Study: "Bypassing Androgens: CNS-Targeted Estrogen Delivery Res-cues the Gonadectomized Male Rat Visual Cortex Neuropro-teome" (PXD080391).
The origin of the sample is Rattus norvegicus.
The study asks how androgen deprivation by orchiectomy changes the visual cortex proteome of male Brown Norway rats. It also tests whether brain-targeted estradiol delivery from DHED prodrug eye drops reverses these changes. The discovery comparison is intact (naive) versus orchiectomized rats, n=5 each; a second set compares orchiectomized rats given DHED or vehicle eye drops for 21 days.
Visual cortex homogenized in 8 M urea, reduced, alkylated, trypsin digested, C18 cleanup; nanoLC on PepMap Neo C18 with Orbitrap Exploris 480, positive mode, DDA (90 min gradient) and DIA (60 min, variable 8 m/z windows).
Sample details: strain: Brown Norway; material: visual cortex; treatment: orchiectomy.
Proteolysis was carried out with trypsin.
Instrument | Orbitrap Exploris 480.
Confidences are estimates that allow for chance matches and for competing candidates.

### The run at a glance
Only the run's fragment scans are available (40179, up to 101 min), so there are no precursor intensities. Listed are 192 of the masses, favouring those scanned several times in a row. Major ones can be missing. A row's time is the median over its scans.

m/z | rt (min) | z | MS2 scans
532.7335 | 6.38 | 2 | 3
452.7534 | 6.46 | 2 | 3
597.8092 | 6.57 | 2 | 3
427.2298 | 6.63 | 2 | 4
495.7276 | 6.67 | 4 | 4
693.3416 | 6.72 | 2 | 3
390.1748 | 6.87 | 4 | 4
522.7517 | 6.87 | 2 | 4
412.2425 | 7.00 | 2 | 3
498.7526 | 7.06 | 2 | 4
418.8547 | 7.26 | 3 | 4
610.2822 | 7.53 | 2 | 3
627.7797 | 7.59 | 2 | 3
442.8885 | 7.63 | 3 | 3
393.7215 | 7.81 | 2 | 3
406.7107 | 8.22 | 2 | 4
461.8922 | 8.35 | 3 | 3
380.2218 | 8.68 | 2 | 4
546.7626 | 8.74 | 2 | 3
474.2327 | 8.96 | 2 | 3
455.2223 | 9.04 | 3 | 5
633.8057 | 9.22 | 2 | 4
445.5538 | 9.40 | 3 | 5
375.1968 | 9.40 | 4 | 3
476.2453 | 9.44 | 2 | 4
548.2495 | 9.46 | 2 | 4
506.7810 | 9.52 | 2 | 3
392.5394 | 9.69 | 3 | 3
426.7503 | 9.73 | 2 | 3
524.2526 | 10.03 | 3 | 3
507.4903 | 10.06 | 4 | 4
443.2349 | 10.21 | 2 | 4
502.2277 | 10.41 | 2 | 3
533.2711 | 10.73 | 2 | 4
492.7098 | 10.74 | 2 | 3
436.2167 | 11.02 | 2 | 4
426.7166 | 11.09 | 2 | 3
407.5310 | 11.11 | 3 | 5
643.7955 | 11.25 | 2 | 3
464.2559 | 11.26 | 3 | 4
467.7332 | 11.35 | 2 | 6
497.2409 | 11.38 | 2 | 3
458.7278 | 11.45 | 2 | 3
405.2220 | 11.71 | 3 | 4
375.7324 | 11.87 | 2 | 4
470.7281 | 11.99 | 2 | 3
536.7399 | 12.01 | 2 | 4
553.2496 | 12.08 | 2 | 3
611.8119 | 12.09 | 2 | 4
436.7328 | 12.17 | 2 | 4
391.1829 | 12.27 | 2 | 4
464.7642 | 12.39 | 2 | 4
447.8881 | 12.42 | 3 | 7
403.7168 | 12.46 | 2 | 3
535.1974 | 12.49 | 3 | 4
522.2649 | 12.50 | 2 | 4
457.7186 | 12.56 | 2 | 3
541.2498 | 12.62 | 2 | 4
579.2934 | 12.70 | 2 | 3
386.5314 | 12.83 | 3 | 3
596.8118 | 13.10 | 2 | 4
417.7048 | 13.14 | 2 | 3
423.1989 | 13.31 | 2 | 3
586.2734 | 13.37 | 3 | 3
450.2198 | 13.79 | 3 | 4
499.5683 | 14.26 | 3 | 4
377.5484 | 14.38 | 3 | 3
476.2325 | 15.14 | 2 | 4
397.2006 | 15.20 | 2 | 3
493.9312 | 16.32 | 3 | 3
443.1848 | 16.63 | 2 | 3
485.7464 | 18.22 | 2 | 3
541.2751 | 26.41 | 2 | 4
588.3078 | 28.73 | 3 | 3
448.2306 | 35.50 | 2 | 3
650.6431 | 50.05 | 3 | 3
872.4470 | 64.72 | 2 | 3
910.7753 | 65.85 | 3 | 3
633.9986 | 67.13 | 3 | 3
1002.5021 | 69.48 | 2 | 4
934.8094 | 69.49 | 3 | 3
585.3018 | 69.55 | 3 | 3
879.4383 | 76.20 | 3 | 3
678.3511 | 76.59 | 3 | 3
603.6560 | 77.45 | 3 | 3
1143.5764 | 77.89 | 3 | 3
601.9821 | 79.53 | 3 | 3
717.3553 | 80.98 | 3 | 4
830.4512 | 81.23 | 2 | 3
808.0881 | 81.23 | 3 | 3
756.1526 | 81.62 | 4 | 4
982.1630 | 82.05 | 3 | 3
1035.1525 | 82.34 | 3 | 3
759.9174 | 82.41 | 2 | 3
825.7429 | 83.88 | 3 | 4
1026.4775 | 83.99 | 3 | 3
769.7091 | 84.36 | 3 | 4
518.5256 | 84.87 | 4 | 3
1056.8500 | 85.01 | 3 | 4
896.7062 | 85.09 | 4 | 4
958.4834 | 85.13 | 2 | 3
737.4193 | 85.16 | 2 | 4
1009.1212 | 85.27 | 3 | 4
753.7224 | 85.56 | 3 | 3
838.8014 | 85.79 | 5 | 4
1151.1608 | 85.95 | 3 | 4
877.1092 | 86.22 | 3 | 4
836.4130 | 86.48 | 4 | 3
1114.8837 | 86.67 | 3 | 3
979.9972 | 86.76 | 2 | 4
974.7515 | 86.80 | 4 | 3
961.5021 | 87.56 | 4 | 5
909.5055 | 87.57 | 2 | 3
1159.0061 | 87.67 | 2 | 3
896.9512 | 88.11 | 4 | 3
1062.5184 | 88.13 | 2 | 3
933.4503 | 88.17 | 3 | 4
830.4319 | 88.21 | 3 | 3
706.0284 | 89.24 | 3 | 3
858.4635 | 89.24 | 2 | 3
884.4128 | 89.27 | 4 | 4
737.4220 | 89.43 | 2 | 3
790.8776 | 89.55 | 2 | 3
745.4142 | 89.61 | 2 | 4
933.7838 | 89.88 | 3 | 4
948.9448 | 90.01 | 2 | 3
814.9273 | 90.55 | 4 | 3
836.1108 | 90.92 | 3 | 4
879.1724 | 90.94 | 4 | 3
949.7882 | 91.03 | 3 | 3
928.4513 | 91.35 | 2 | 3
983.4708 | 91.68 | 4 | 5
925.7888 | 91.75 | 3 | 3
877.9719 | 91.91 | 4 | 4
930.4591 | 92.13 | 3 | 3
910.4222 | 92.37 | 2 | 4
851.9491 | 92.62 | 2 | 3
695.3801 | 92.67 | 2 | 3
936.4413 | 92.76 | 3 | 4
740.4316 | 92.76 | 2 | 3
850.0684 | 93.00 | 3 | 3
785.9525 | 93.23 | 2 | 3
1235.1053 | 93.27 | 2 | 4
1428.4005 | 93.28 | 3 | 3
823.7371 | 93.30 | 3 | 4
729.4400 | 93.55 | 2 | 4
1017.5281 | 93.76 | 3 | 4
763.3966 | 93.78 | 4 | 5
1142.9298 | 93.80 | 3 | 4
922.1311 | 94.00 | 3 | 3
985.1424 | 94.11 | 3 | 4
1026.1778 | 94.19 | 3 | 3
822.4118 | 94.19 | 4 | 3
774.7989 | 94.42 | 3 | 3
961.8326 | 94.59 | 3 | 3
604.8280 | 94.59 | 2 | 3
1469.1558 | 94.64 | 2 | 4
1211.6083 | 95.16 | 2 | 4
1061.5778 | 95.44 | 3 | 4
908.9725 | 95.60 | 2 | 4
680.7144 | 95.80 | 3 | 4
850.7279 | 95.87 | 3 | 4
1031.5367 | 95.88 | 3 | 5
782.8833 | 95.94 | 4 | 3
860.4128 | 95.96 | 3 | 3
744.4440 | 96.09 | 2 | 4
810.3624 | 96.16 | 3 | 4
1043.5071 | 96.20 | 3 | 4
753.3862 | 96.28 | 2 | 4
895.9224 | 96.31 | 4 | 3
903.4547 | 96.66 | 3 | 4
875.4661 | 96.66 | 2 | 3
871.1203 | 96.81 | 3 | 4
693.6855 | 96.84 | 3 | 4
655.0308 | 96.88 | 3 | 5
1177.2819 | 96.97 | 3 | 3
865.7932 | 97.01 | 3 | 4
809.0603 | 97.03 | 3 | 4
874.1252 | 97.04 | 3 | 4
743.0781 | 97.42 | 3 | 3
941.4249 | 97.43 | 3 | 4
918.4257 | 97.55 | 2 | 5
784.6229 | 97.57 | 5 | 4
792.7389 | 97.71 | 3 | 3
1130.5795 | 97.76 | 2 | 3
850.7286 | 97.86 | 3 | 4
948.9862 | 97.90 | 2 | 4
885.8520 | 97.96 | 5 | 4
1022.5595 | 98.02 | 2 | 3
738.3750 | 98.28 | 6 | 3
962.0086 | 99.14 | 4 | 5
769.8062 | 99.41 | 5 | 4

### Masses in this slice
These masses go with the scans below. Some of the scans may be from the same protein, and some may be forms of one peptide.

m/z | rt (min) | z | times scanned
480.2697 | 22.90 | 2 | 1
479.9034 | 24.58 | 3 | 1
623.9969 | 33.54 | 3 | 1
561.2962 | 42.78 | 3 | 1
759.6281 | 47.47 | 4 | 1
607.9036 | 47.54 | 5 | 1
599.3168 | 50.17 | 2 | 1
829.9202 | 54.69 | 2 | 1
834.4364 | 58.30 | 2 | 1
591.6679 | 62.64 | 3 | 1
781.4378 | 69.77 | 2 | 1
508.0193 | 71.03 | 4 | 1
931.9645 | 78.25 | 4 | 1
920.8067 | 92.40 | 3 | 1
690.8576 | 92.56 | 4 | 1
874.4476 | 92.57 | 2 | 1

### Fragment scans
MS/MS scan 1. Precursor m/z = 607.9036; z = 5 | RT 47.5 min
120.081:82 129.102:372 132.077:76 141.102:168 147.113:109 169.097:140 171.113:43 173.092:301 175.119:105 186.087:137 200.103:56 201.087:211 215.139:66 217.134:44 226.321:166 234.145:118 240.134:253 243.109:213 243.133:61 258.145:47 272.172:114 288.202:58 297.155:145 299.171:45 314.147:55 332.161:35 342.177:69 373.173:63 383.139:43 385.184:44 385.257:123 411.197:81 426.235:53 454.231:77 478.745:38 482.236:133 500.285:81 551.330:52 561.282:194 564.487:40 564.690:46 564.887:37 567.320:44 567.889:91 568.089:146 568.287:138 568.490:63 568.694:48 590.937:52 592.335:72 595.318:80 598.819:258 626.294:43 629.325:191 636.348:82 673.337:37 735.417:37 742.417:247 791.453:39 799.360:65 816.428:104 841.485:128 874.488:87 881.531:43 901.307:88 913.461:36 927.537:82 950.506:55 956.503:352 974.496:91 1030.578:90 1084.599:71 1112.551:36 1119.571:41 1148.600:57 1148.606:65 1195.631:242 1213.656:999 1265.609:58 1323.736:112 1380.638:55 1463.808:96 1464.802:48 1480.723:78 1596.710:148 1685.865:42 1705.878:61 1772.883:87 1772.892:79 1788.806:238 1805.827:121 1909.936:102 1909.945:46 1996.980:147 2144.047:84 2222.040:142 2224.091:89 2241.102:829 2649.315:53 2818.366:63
Peak identities: 120.081 = F immonium | 129.102 = y1-H2O | 147.113 = y1 | 173.092 = a2 | 201.087 = b2 | 234.145 = y2 | 240.134 = internal GLS-H2O | 258.145 = internal GLS | 297.155 = internal PAQ | 299.171 = internal NAL | 314.147 = internal AQN | 332.161 = internal PFS | 385.184 = internal AQNA | 411.197 = internal PAQN | 482.236 = internal PAQNA | 567.889 = y28⁵⁺ | 568.089 = y28⁵⁺ 13C | 568.287 = y28⁵⁺ 13C2 | 568.490 = y28⁵⁺ 13C3 | 592.335 = y6 | 595.318 = internal PAQNAL | 913.461 = y27³⁺ | 1112.551 = y22-NH3²⁺ | 1685.865 = y17 | 1772.892 = y18 | 1909.945 = y19 | 1996.980 = y20 | 2144.047 = y21 | 2224.091 = y22-NH3 | 2241.102 = y22 | 2649.315 = y26-H2O | 2818.366 = y28-NH3
Best candidate: AEPAQNALPFSHSAGDRTQGLSHASSAISK
How sure: 90%
Another precursor seems to contribute: NQVAM[+15.9949]NPTNTVFDAKR (3+, m/z 607.97): 175.119 = y1 | 243.109 = b2 | 342.177 = b3 | 636.348 = y5 | 735.417 = y6 | 950.506 = y8 | 1148.606 = y10 | 1480.723 = y13

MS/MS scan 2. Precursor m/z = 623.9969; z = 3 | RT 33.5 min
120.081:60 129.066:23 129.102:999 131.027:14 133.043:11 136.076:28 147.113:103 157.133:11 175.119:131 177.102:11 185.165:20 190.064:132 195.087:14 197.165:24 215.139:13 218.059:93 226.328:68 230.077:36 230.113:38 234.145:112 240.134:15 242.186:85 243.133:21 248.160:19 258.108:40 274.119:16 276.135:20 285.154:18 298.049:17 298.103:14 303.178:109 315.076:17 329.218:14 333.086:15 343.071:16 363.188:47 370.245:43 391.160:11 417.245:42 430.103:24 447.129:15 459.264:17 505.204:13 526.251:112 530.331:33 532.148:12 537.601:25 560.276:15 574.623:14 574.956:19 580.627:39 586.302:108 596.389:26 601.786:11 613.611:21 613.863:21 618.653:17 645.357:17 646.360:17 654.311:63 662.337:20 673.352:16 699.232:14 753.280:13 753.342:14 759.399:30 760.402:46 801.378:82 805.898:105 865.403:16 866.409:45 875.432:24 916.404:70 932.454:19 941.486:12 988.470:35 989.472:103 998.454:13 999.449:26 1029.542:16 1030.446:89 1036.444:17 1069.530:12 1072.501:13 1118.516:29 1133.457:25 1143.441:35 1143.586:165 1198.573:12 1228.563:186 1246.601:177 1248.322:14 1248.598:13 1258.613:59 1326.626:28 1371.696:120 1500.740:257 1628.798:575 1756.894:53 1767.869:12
Peak identities: 175.119 = y1 | 242.186 = b2 | 303.178 = y2 | 370.245 = b3 | 560.276 = y4 | 586.302 = y14³⁺ | 805.898 = y13-H2O²⁺ | 941.486 = y7-NH3 | 1029.542 = y8 | 1143.586 = y9 | 1258.613 = y10 | 1371.696 = y11 | 1500.740 = y12 | 1628.798 = y13 | 1756.894 = y14
Best candidate: LKQEIDNARELQEQR
How sure: 99%
Another precursor seems to contribute: QEGGDNDLIER (2+, m/z 623.29): 258.108 = b2 | 417.245 = y3 | 530.331 = y4 | 645.357 = y5 | 759.399 = y6 | 988.470 = y9

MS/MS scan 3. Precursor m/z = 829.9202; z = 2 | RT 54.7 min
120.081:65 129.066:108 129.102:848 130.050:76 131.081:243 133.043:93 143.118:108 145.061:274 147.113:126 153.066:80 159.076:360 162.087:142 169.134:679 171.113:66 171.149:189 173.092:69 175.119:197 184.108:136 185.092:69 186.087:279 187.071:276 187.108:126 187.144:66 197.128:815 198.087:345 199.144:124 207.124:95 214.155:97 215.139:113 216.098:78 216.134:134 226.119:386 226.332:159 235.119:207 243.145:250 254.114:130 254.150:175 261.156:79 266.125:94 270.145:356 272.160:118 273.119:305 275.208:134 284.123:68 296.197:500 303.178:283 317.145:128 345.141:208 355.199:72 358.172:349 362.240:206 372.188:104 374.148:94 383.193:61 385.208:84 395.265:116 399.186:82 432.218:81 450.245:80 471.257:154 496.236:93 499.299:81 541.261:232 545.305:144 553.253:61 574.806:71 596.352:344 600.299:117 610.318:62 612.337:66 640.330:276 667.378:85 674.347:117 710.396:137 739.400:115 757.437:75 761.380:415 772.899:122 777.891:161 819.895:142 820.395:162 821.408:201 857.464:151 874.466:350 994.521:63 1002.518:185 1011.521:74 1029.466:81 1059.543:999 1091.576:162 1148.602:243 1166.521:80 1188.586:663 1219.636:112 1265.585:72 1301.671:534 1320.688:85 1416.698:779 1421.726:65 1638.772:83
Peak identities: 175.119 = y1 | 226.119 = b2-NH3 | 243.145 = b2 | 303.178 = y2 | 358.172 = b3 | 432.218 = y3 | 471.257 = b4 | 545.305 = y4 | 600.299 = b5 | 674.347 = y5 | 761.380 = y6 | 772.899 = y13²⁺ | 821.408 = prec-NH3²⁺ | 874.466 = y7 | 1002.518 = y8 | 1059.543 = y9 | 1188.586 = y10 | 1301.671 = y11 | 1416.698 = y12
Best candidate: NKDLEGQLSELEQR
How sure: 99%

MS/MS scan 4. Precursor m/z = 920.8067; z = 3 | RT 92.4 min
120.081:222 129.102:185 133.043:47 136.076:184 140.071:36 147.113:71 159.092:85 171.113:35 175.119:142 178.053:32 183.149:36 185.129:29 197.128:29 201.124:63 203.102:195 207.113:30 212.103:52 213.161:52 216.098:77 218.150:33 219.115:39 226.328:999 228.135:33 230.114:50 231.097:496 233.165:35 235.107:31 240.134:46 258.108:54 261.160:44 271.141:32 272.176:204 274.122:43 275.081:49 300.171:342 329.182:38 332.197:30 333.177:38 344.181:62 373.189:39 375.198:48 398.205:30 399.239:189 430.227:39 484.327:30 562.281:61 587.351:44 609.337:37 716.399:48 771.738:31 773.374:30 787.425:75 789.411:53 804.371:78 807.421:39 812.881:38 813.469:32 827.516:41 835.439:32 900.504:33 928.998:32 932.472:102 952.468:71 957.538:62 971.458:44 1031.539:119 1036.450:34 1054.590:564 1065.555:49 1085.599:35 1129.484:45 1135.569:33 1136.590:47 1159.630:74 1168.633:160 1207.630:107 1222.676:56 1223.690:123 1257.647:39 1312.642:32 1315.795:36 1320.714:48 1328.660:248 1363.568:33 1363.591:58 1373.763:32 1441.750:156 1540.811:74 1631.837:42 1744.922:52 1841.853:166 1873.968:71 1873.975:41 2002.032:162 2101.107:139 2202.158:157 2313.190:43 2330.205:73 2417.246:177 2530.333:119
Peak identities: 175.119 = y1 | 203.102 = a2 | 231.097 = b2 | 329.182 = internal LSQ | 344.181 = b3 | 399.239 = y3-H2O | 430.227 = internal LSQT | 804.371 = y6 | 807.421 = y13-H2O²⁺ | 932.472 = y7 | 1031.539 = y8 | 1159.630 = y9 | 1373.763 = y11 | 1631.837 = y13 | 1744.922 = y14 | 1873.975 = y15 | 2002.032 = y16 | 2101.107 = y17 | 2202.158 = y18 | 2313.190 = y19-NH3 | 2330.205 = y19 | 2417.246 = y20 | 2530.333 = y21
Best candidate: TELSQTVQELEETLKVKEEEIER
How sure: 99%
Another precursor seems to contribute: GYGLC[+57.0215]HGAAGNAYAFLALYNLTQDAK (3+, m/z 920.45): 147.113 = y1 | 218.150 = y2 | 333.177 = y3 | 562.281 = y5 | 789.411 = y7 | 952.468 = y8 | 1065.555 = y9 | 1129.484 = b12 | 1136.590 = y10 | 1363.591 = b14

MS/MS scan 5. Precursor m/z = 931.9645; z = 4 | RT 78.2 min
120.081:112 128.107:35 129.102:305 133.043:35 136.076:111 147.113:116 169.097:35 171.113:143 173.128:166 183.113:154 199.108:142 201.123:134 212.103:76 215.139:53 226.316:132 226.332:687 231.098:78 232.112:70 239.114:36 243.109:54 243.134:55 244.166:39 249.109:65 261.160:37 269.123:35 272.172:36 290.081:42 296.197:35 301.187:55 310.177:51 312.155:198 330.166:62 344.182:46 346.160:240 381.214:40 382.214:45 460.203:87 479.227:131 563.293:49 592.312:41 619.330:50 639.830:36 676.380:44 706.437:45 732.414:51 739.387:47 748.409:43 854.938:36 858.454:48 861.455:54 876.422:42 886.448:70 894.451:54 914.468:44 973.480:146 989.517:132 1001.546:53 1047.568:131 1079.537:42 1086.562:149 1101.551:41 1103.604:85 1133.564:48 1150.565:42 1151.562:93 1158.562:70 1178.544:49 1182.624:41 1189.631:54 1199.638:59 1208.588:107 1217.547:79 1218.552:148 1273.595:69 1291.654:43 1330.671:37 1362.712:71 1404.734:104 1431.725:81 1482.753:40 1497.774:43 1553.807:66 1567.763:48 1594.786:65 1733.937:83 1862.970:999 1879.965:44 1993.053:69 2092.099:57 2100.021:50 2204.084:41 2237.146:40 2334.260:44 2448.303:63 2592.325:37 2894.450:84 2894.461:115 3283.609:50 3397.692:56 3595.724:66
Peak identities: 129.102 = y1-H2O | 133.043 = C(cam) immonium | 147.113 = y1 | 173.128 = a2 | 183.113 = b2-H2O | 201.123 = b2 | 312.155 = b3-H2O | 330.166 = b3 | 619.330 = y5 | 732.414 = y6 | 861.455 = y7 | 989.517 = y8 | 1189.631 = y10 | 1404.734 = y12 | 2237.146 = y19 | 2592.325 = y23 | 2894.450 = y26
Best candidate: VTELEC[+57.0215]VSSQANAVHSHKTELSQTVQELEETLK
How sure: 90%

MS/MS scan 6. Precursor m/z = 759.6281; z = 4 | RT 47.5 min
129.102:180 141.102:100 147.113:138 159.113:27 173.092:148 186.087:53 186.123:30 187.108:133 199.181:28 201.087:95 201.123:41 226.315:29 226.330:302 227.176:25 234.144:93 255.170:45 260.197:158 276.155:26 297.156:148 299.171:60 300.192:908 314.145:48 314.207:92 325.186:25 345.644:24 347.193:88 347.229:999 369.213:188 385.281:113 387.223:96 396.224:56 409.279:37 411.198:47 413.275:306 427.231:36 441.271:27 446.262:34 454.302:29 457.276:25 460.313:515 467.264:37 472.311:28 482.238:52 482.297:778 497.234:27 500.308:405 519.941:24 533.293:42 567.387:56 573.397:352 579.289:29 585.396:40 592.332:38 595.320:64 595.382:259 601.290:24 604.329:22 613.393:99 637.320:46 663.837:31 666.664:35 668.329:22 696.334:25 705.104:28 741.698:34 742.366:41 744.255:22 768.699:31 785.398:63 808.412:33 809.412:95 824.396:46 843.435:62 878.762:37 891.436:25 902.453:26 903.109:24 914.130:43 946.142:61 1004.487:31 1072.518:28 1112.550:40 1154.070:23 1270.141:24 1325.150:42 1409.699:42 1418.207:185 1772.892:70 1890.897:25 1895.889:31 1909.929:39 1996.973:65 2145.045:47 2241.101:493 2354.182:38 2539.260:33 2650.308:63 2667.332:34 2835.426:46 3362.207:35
Same neutral mass as scan 1, in a different charge state and at about the same time. Recurring here: scan 1's b2, y1, y2, y6, y18, y19, y20 and y22.
Peak identities: 129.102 = y1-H2O | 147.113 = y1 | 173.092 = a2 | 201.087 = b2 | 201.123 = y4-NH3²⁺ | 234.144 = y2 | 297.156 = internal PAQ | 299.171 = internal NAL | 314.145 = internal AQN | 347.229 = y3 | 396.224 = internal NALP | 411.198 = internal PAQN | 427.231 = internal QNAL | 482.238 = internal PAQNA | 497.234 = b5 | 519.941 = y15³⁺ | 592.332 = y6 | 595.320 = internal PAQNAL | 637.320 = y19³⁺ | 785.398 = y23³⁺ | 843.435 = y17²⁺ | 1072.518 = y21²⁺ | 1112.550 = y22-NH3²⁺ | 1270.141 = y25²⁺ | 1325.150 = y26-H2O²⁺ | 1409.699 = y28-NH3²⁺ | 1418.207 = y28²⁺ | 1772.892 = y18 | 1909.929 = y19 | 1996.973 = y20 | 2241.101 = y22 | 2354.182 = y23 | 2539.260 = y25 | 2650.308 = y26-NH3 | 2667.332 = y26 | 2835.426 = y28
Best candidate: AEPAQNALPFSHSAGDRTQGLSHASSAISK
How sure: 99%

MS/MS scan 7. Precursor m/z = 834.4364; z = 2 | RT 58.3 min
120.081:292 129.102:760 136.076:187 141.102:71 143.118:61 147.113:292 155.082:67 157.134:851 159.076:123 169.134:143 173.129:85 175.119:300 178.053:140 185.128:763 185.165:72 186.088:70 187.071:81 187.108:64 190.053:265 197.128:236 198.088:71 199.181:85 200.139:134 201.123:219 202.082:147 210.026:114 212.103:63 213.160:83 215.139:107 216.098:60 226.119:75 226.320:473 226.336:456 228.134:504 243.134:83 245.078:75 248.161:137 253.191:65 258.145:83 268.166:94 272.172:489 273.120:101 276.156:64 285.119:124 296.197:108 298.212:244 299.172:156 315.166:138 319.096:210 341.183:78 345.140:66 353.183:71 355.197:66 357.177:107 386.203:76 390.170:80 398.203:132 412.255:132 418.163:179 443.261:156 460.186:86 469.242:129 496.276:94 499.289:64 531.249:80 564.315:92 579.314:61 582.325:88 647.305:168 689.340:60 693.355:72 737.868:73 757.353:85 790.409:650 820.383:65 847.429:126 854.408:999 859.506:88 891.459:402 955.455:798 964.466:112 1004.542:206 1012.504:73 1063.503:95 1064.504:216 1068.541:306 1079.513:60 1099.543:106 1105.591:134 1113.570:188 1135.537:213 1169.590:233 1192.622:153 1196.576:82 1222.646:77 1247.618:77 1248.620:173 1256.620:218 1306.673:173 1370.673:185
Peak identities: 120.081 = F immonium | 129.102 = y1-H2O | 147.113 = y1 | 157.134 = a2 | 185.128 = b2 | 248.161 = y2 | 298.212 = b3 | 315.166 = internal INS | 412.255 = b4 | 460.186 = internal TPNM[+15.9949] | 496.276 = y4 | 499.289 = b5 | 579.314 = y5-CH4SO | 582.325 = b6-H2O | 693.355 = y6-CH4SO | 757.353 = y6 | 790.409 = y14-NH3²⁺ | 854.408 = y7 | 891.459 = y8-CH4SO | 955.455 = y8 | 1004.542 = y9-CH4SO | 1068.541 = y9 | 1105.591 = y10-CH4SO | 1169.590 = y10 | 1192.622 = y11-CH4SO | 1256.620 = y11 | 1370.673 = y12
Best candidate: AIINSTITPNM[+15.9949]TFTK
How sure: 99%

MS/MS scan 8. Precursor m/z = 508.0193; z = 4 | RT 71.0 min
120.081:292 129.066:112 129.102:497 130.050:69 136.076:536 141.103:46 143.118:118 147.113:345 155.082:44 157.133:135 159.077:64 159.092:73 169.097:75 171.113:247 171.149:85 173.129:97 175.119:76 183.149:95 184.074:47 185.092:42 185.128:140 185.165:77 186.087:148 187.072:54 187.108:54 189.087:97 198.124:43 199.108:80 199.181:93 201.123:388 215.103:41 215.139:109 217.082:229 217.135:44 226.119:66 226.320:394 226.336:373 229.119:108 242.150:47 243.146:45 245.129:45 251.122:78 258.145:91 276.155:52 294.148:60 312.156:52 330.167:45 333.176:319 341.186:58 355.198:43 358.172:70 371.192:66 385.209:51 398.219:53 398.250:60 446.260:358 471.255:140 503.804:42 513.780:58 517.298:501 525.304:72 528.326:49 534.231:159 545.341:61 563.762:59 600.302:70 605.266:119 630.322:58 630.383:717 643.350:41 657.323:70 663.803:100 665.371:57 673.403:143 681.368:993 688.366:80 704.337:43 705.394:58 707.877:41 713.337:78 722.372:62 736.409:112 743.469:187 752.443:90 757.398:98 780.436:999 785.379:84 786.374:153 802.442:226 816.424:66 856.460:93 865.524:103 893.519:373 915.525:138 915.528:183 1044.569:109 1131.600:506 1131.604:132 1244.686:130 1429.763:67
Compared with scan 3, this peptide measures about 370.22 Da heavier. Recurring here: scan 3's b2, b3, b4 and b5. Moved by the same mass: scan 3's y1 to 545.341 (y4 here), y2 to 673.403 (y5 here), y3 to 802.442 (y6 here), y4 to 915.525 (y7 here), y5 to 1044.569 (y8 here).
Peak identities: 129.102 = y1-H2O | 147.113 = y1 | 226.119 = b2-NH3 | 243.146 = b2 | 258.145 = y2-H2O | 276.155 = y2 | 358.172 = b3 | 471.255 = b4 | 513.780 = y8-H2O²⁺ | 545.341 = y4 | 600.302 = b5 | 657.323 = b6 | 673.403 = y5 | 785.379 = b7 | 802.442 = y6 | 915.525 = y7 | 1044.569 = y8 | 1131.600 = y9 | 1244.686 = y10 | 1429.763 = y12
Best candidate: NKDLEGQLSELEQRLEK
How sure: 99%
Another precursor seems to contribute: AGLRPADVILAIGEK (3+, m/z 508.30): 129.066 = b2 | 242.150 = b3 | 333.176 = y3 | 398.250 = b4 | 446.260 = y4 | 517.298 = y5 | 630.383 = y6 | 681.368 = b7 | 743.469 = y7 | 780.436 = b8 | 893.519 = b9

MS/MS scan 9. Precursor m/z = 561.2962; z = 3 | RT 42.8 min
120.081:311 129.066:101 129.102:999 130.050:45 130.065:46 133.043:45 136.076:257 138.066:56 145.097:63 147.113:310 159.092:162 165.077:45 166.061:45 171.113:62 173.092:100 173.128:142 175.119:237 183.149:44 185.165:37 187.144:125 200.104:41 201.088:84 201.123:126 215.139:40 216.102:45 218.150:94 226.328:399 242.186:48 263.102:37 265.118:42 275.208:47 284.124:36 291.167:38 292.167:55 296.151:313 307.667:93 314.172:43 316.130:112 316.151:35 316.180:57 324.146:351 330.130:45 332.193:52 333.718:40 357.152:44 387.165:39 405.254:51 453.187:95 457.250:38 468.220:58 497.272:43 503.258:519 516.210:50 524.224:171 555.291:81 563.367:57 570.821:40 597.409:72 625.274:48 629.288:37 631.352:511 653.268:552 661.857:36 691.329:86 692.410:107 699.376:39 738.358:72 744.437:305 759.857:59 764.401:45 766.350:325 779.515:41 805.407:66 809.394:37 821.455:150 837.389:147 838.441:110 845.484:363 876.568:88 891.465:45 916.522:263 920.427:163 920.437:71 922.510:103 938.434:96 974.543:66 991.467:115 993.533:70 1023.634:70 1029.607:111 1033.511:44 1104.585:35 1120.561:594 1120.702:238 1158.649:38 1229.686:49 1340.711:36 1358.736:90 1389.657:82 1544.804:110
Peak identities: 129.102 = y1-H2O | 145.097 = internal AT-CO | 147.113 = y1 | 159.092 = W immonium | 173.092 = internal AT | 187.144 = internal TL-CO | 201.088 = internal EA | 201.123 = y2-NH3 | 215.139 = internal TL | 218.150 = y2 | 242.186 = internal LK | 296.151 = a2 | 307.667 = y6-NH3²⁺ | 314.172 = internal AEL | 316.130 = internal WE | 316.180 = y6²⁺ | 324.146 = b2 | 330.130 = internal EAE | 332.193 = y3 | 357.152 = internal GNNA | 387.165 = internal WEA | 453.187 = b3 | 503.258 = y5 | 516.210 = internal WEAE | 524.224 = b4 | 555.291 = prec-H2O³⁺ | 570.821 = y11-H2O²⁺ | 625.274 = a5 | 631.352 = y6 | 653.268 = b5 | 738.358 = a6 | 744.437 = y7 | 764.401 = y14-NH3²⁺ | 766.350 = b6 | 809.394 = a7 | 837.389 = b7 | 845.484 = y8 | 916.522 = y9 | 920.427 = b8-H2O | 938.434 = b8 | 1029.607 = y10 | 1033.511 = b9-H2O | 1158.649 = y11 | 1229.686 = y12 | 1340.711 = y13-H2O | 1358.736 = y13 | 1544.804 = y14
Best candidate: HWEAELATLKGNNAK
How sure: 90%

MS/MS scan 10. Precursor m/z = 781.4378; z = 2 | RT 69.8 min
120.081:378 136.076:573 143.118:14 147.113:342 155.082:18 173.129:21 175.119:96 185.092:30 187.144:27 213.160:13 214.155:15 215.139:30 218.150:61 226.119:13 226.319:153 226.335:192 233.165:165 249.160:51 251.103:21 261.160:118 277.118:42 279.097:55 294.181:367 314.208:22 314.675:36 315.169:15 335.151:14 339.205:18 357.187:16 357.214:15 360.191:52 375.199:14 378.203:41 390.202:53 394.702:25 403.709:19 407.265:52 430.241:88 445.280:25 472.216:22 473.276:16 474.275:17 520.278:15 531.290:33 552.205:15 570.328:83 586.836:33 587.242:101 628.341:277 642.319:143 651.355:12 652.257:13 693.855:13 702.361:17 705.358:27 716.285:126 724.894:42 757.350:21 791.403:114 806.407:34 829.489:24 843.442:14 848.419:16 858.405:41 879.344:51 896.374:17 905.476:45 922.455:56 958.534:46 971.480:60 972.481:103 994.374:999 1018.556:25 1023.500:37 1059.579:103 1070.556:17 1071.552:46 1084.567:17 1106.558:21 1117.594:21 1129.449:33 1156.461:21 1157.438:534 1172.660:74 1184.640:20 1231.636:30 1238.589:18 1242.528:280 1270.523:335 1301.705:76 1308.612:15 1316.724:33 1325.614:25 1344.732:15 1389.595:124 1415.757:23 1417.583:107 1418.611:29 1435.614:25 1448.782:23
Peak identities: 120.081 = F immonium | 147.113 = y1 | 218.150 = y2 | 233.165 = a2 | 261.160 = b2 | 314.208 = y3-NH3 | 390.202 = b3 | 445.280 = y4 | 586.836 = y10²⁺ | 651.355 = y11²⁺ | 724.894 = y12²⁺ | 829.489 = y7 | 958.534 = y8 | 1059.579 = y9 | 1117.594 = b9 | 1172.660 = y10 | 1231.636 = b10 | 1301.705 = y11 | 1415.757 = b12 | 1448.782 = y12
Best candidate: IFELTELRDNLAK
How sure: 90%
Another precursor seems to contribute: LYTLVLTDPDAPSR (2+, m/z 780.92): 175.119 = y1 | 378.203 = b3 | 430.241 = y4 | 642.319 = y6 | 757.350 = y7 | 971.480 = y9

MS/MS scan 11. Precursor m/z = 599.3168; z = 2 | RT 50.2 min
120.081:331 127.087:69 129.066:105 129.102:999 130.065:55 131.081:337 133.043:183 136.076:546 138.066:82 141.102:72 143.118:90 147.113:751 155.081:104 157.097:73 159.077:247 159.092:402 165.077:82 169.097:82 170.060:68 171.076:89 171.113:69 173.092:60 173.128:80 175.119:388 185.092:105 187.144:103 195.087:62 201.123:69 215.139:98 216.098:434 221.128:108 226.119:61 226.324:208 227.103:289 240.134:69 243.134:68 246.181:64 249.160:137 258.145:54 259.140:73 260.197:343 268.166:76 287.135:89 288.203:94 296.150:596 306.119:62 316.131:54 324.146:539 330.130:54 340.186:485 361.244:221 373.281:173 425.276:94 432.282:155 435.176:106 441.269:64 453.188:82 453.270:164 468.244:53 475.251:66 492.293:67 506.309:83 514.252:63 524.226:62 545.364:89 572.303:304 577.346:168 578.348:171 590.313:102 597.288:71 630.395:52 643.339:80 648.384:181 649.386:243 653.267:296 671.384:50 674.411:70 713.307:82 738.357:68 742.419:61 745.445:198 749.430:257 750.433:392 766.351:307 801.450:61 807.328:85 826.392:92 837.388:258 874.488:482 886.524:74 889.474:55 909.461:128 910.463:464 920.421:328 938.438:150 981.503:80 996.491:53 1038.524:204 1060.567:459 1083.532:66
Relative to scan 9, this peptide measures about 484.25 Da lighter. The peaks in common include scan 9's b2, b3, b4, b5, b6, b7, b8 and y1. Moved by the same mass: that scan's y7 to 260.197 (y2 here), y8 to 361.244 (y3 here), y9 to 432.282 (y4 here), y10 to 545.364 (y5 here), y11 to 674.411 (y6 here).
Peak identities: 129.102 = y1-H2O | 147.113 = y1 | 159.092 = W immonium | 260.197 = y2 | 296.150 = a2 | 324.146 = b2 | 330.130 = internal EAE | 361.244 = y3 | 432.282 = y4 | 435.176 = b3-H2O | 453.188 = b3 | 524.226 = b4 | 545.364 = y5 | 590.313 = prec-H2O²⁺ | 653.267 = b5 | 674.411 = y6 | 738.357 = a6 | 745.445 = y7 | 766.351 = b6 | 837.388 = b7 | 874.488 = y8 | 920.421 = b8-H2O | 938.438 = b8 | 1060.567 = y9
Best candidate: HWEAELATLK
How sure: 99%
Another precursor seems to contribute: SAGAC[+57.0215]TAAAFLR (2+, m/z 598.30): 159.077 = b2 | 175.119 = y1 | 216.098 = b3 | 287.135 = b4 | 288.203 = y2 | 506.309 = y4 | 577.346 = y5 | 648.384 = y6 | 749.430 = y7 | 909.461 = y8

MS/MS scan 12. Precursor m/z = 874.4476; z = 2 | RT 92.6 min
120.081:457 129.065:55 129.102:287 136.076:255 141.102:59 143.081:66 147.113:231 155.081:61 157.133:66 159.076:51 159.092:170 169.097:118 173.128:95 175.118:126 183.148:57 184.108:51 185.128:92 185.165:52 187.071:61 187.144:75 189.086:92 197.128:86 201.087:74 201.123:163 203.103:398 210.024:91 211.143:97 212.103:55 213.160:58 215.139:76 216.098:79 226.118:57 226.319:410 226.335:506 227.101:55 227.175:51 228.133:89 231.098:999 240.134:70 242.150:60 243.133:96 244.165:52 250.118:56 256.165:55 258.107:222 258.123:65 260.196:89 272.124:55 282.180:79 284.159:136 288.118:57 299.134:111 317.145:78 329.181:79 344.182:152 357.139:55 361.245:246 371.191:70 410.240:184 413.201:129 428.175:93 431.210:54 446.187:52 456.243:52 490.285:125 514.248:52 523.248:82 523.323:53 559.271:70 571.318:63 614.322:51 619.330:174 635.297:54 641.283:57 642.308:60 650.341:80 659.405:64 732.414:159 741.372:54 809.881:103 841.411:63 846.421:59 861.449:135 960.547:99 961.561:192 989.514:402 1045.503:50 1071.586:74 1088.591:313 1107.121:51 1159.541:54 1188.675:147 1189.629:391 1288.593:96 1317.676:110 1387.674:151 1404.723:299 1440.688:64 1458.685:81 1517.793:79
Against scan 4, this peptide measures about 1012.52 Da lighter. Shared peaks include that scan's b2 and b3. Moved by the same mass: that scan's y9 to 147.113 (y1 here), y11 to 361.245 (y3 here), y13 to 619.330 (y5 here), y14 to 732.414 (y6 here), y15 to 861.449 (y7 here).
Peak identities: 129.102 = y1-H2O | 147.113 = y1 | 203.103 = a2 | 231.098 = b2 | 260.196 = y2 | 299.134 = internal SQT-H2O | 317.145 = internal SQT | 329.181 = internal LSQ | 344.182 = b3 | 361.245 = y3 | 371.191 = internal QEL | 413.201 = b4-H2O | 431.210 = b4 | 490.285 = y4 | 559.271 = b5 | 619.330 = y5 | 642.308 = b6-H2O | 650.341 = y11-H2O²⁺ | 732.414 = y6 | 741.372 = b7-H2O | 861.449 = y7 | 989.514 = y8 | 1088.591 = y9 | 1189.629 = y10 | 1317.676 = y11 | 1387.674 = b12 | 1404.723 = y12 | 1517.793 = y13
Best candidate: TELSQTVQELEETLK
How sure: 99%

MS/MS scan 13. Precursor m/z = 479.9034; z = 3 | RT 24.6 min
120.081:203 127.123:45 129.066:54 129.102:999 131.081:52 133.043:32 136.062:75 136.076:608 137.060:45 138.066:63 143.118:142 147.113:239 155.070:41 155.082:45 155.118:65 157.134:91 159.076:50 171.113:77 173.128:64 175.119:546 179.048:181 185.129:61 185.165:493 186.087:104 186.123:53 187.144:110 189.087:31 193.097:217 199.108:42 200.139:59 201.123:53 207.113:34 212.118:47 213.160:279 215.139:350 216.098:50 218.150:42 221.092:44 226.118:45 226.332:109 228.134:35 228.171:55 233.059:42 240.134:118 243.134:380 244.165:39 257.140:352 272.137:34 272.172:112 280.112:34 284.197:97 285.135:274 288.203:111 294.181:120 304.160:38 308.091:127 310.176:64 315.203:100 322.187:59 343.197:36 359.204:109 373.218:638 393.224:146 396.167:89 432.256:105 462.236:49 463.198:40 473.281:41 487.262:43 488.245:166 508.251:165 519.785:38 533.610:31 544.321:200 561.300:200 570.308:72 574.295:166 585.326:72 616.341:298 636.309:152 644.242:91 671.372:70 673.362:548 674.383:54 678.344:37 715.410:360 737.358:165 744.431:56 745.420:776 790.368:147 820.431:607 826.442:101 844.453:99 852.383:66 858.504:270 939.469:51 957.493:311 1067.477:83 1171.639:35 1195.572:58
Peak identities: 120.081 = F immonium | 175.119 = y1 | 215.139 = a2 | 243.134 = b2 | 322.187 = y2 | 393.224 = y3 | 508.251 = y4 | 636.309 = y5 | 852.383 = y7 | 1067.477 = y9 | 1195.572 = y10
Best candidate: LEKSQSEQDAFR
How sure: 99%
Another precursor seems to contribute: HFEALANR (2+, m/z 479.25): 285.135 = b2 | 473.281 = y4 | 544.321 = y5 | 673.362 = y6 | 820.431 = y7

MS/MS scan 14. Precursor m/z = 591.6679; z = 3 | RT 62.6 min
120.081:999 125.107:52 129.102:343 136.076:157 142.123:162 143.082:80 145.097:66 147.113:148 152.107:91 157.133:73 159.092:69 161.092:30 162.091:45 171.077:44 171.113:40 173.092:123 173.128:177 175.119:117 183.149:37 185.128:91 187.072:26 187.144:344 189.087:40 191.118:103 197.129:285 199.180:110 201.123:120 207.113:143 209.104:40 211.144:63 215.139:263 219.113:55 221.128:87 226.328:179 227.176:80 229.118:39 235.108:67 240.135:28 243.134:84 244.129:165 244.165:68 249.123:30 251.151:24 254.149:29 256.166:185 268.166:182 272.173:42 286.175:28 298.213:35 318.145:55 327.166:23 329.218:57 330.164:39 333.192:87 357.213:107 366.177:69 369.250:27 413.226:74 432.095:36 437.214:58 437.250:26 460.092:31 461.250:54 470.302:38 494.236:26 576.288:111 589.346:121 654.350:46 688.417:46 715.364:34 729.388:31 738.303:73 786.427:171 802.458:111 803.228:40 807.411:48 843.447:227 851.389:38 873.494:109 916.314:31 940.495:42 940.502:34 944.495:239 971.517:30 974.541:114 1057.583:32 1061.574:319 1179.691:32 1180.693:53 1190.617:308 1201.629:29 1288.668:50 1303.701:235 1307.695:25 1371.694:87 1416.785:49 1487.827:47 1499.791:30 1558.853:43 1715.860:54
Peak identities: 129.102 = y1-H2O | 147.113 = y1 | 159.092 = W immonium | 187.144 = a2 | 197.129 = b2-H2O | 215.139 = b2 | 244.129 = internal TAA | 256.166 = internal AAL | 268.166 = b3-H2O | 286.175 = b3 | 298.213 = internal ALL | 329.218 = a4 | 330.164 = internal LES | 333.192 = y2 | 357.213 = b4 | 369.250 = internal AALL | 437.250 = y7²⁺ | 461.250 = y3 | 470.302 = b5 | 589.346 = y4 | 688.417 = y5 | 802.458 = y6 | 873.494 = y7 | 974.541 = y8 | 1061.574 = y9 | 1190.617 = y10 | 1303.701 = y11 | 1416.785 = y12 | 1487.827 = y13 | 1558.853 = y14
Best candidate: LTAALLESTANVKQWK
How sure: 99%
Another precursor seems to contribute: FSTFSGSITGPLYTHR (3+, m/z 590.96): 175.119 = y1 | 235.108 = b2 | 413.226 = y3 | 576.288 = y4 | 786.427 = y6 | 843.447 = y7 | 944.495 = y8 | 1057.583 = y9 | 1201.629 = y11 | 1288.668 = y12

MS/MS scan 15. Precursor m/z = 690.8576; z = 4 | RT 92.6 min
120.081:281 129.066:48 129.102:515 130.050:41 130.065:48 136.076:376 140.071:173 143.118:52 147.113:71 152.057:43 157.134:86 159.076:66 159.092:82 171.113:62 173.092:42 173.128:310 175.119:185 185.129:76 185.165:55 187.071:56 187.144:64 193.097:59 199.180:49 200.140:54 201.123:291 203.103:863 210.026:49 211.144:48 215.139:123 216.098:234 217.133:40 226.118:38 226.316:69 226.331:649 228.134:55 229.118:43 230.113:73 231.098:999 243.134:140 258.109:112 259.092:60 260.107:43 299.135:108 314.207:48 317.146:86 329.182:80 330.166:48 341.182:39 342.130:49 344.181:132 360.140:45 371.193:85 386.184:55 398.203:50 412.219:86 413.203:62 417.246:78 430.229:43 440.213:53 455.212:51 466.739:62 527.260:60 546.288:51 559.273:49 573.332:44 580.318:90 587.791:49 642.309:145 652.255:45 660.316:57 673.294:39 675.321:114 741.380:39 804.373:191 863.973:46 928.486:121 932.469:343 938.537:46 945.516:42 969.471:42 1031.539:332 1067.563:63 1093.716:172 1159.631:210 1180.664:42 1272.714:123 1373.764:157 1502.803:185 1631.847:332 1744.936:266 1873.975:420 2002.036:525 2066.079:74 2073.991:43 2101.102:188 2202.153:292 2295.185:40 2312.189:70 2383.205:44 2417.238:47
The same neutral mass as scan 4, at another charge and at about the same time. Recurring here: scan 4's y11, y13, y14, y15, y16, y17, y18 and y20.
Peak identities: 173.128 = internal LS-CO | 175.119 = y1 | 187.144 = internal TL-CO | 200.140 = internal VQ-CO | 201.123 = internal LS | 203.103 = a2 | 215.139 = internal TL | 216.098 = internal SQ | 228.134 = internal VQ | 230.113 = internal QT | 231.098 = b2 | 243.134 = internal EL | 258.109 = internal QE | 259.092 = internal EE | 299.135 = internal SQT-H2O | 317.146 = internal SQT | 329.182 = internal LSQ | 330.166 = internal ELS | 342.130 = internal EET-H2O | 344.181 = b3 | 360.140 = internal EET | 371.193 = internal QEL | 413.203 = b4-H2O | 417.246 = y3 | 430.229 = internal LSQT | 466.739 = y7²⁺ | 546.288 = y4 | 559.273 = b5 | 580.318 = y9²⁺ | 642.309 = b6-H2O | 660.316 = b6 | 741.380 = b7-H2O | 804.373 = y6 | 928.486 = y15-H2O²⁺ | 932.469 = y7 | 1031.539 = y8 | 1159.631 = y9 | 1272.714 = y10 | 1373.764 = y11 | 1502.803 = y12 | 1631.847 = y13 | 1744.936 = y14 | 1873.975 = y15 | 2002.036 = y16 | 2101.102 = y17 | 2202.153 = y18 | 2312.189 = y19-H2O | 2417.238 = y20
Best candidate: TELSQTVQELEETLKVKEEEIER
How sure: 99%

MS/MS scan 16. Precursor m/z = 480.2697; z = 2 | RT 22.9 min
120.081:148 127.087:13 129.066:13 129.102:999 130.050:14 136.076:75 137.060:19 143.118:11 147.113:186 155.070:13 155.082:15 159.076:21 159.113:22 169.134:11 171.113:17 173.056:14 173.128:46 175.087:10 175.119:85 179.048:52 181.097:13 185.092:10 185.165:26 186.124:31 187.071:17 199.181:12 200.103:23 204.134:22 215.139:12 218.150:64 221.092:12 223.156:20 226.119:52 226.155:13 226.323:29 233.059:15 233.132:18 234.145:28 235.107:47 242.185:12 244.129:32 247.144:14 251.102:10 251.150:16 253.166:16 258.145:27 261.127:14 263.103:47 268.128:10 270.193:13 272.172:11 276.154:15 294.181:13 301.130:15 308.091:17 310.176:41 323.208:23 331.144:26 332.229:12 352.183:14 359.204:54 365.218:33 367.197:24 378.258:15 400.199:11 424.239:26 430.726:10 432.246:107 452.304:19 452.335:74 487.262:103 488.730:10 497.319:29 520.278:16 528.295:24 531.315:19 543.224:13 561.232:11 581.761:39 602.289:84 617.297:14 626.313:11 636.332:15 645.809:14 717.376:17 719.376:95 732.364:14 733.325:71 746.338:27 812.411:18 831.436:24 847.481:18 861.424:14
Peak identities: 129.102 = y1-H2O | 147.113 = y1 | 226.119 = b2-NH3 | 234.145 = y2 | 359.204 = y6²⁺ | 432.246 = y4 | 528.295 = b4 | 531.315 = y5 | 831.436 = y7
Best candidate: KNWVPTSK
How sure: 90%

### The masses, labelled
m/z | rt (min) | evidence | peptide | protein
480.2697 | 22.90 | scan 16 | KNWVPTSK | Homer1
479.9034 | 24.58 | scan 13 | LEKSQSEQDAFR | Homer1
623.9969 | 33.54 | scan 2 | LKQEIDNARELQEQR | Homer1
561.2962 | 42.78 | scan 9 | HWEAELATLKGNNAK | Homer1
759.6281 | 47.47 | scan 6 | AEPAQNALPFSHSAGDRTQGLSHASSAISK | Homer1
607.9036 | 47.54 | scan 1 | AEPAQNALPFSHSAGDRTQGLSHASSAISK | Homer1
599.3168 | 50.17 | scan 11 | HWEAELATLK | Homer1
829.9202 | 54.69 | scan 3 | NKDLEGQLSELEQR | Homer1
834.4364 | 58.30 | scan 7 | AIINSTITPNM[+15.9949]TFTK | Homer1
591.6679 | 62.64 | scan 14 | LTAALLESTANVKQWK | Homer1
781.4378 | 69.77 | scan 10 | IFELTELRDNLAK | Homer1
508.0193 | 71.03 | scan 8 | NKDLEGQLSELEQRLEK | Homer1
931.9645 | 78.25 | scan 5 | VTELEC[+57.0215]VSSQANAVHSHKTELSQTVQELEETLK | Homer1
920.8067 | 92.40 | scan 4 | TELSQTVQELEETLKVKEEEIER | Homer1
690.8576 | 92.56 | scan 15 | TELSQTVQELEETLKVKEEEIER | Homer1
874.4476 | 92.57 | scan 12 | TELSQTVQELEETLK | Homer1

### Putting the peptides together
- Scans 1, 2, 3, 4, 5, 6, 7, 8, 9, 10, 11, 12, 13, 14, 15 and 16: 14 peptides of Homer protein homolog 1 (Homer1, Q9Z214). These scans cover residues 22-29, 55-69, 164-224, 241-296, 310-335 and 349-361 of its 366 residues.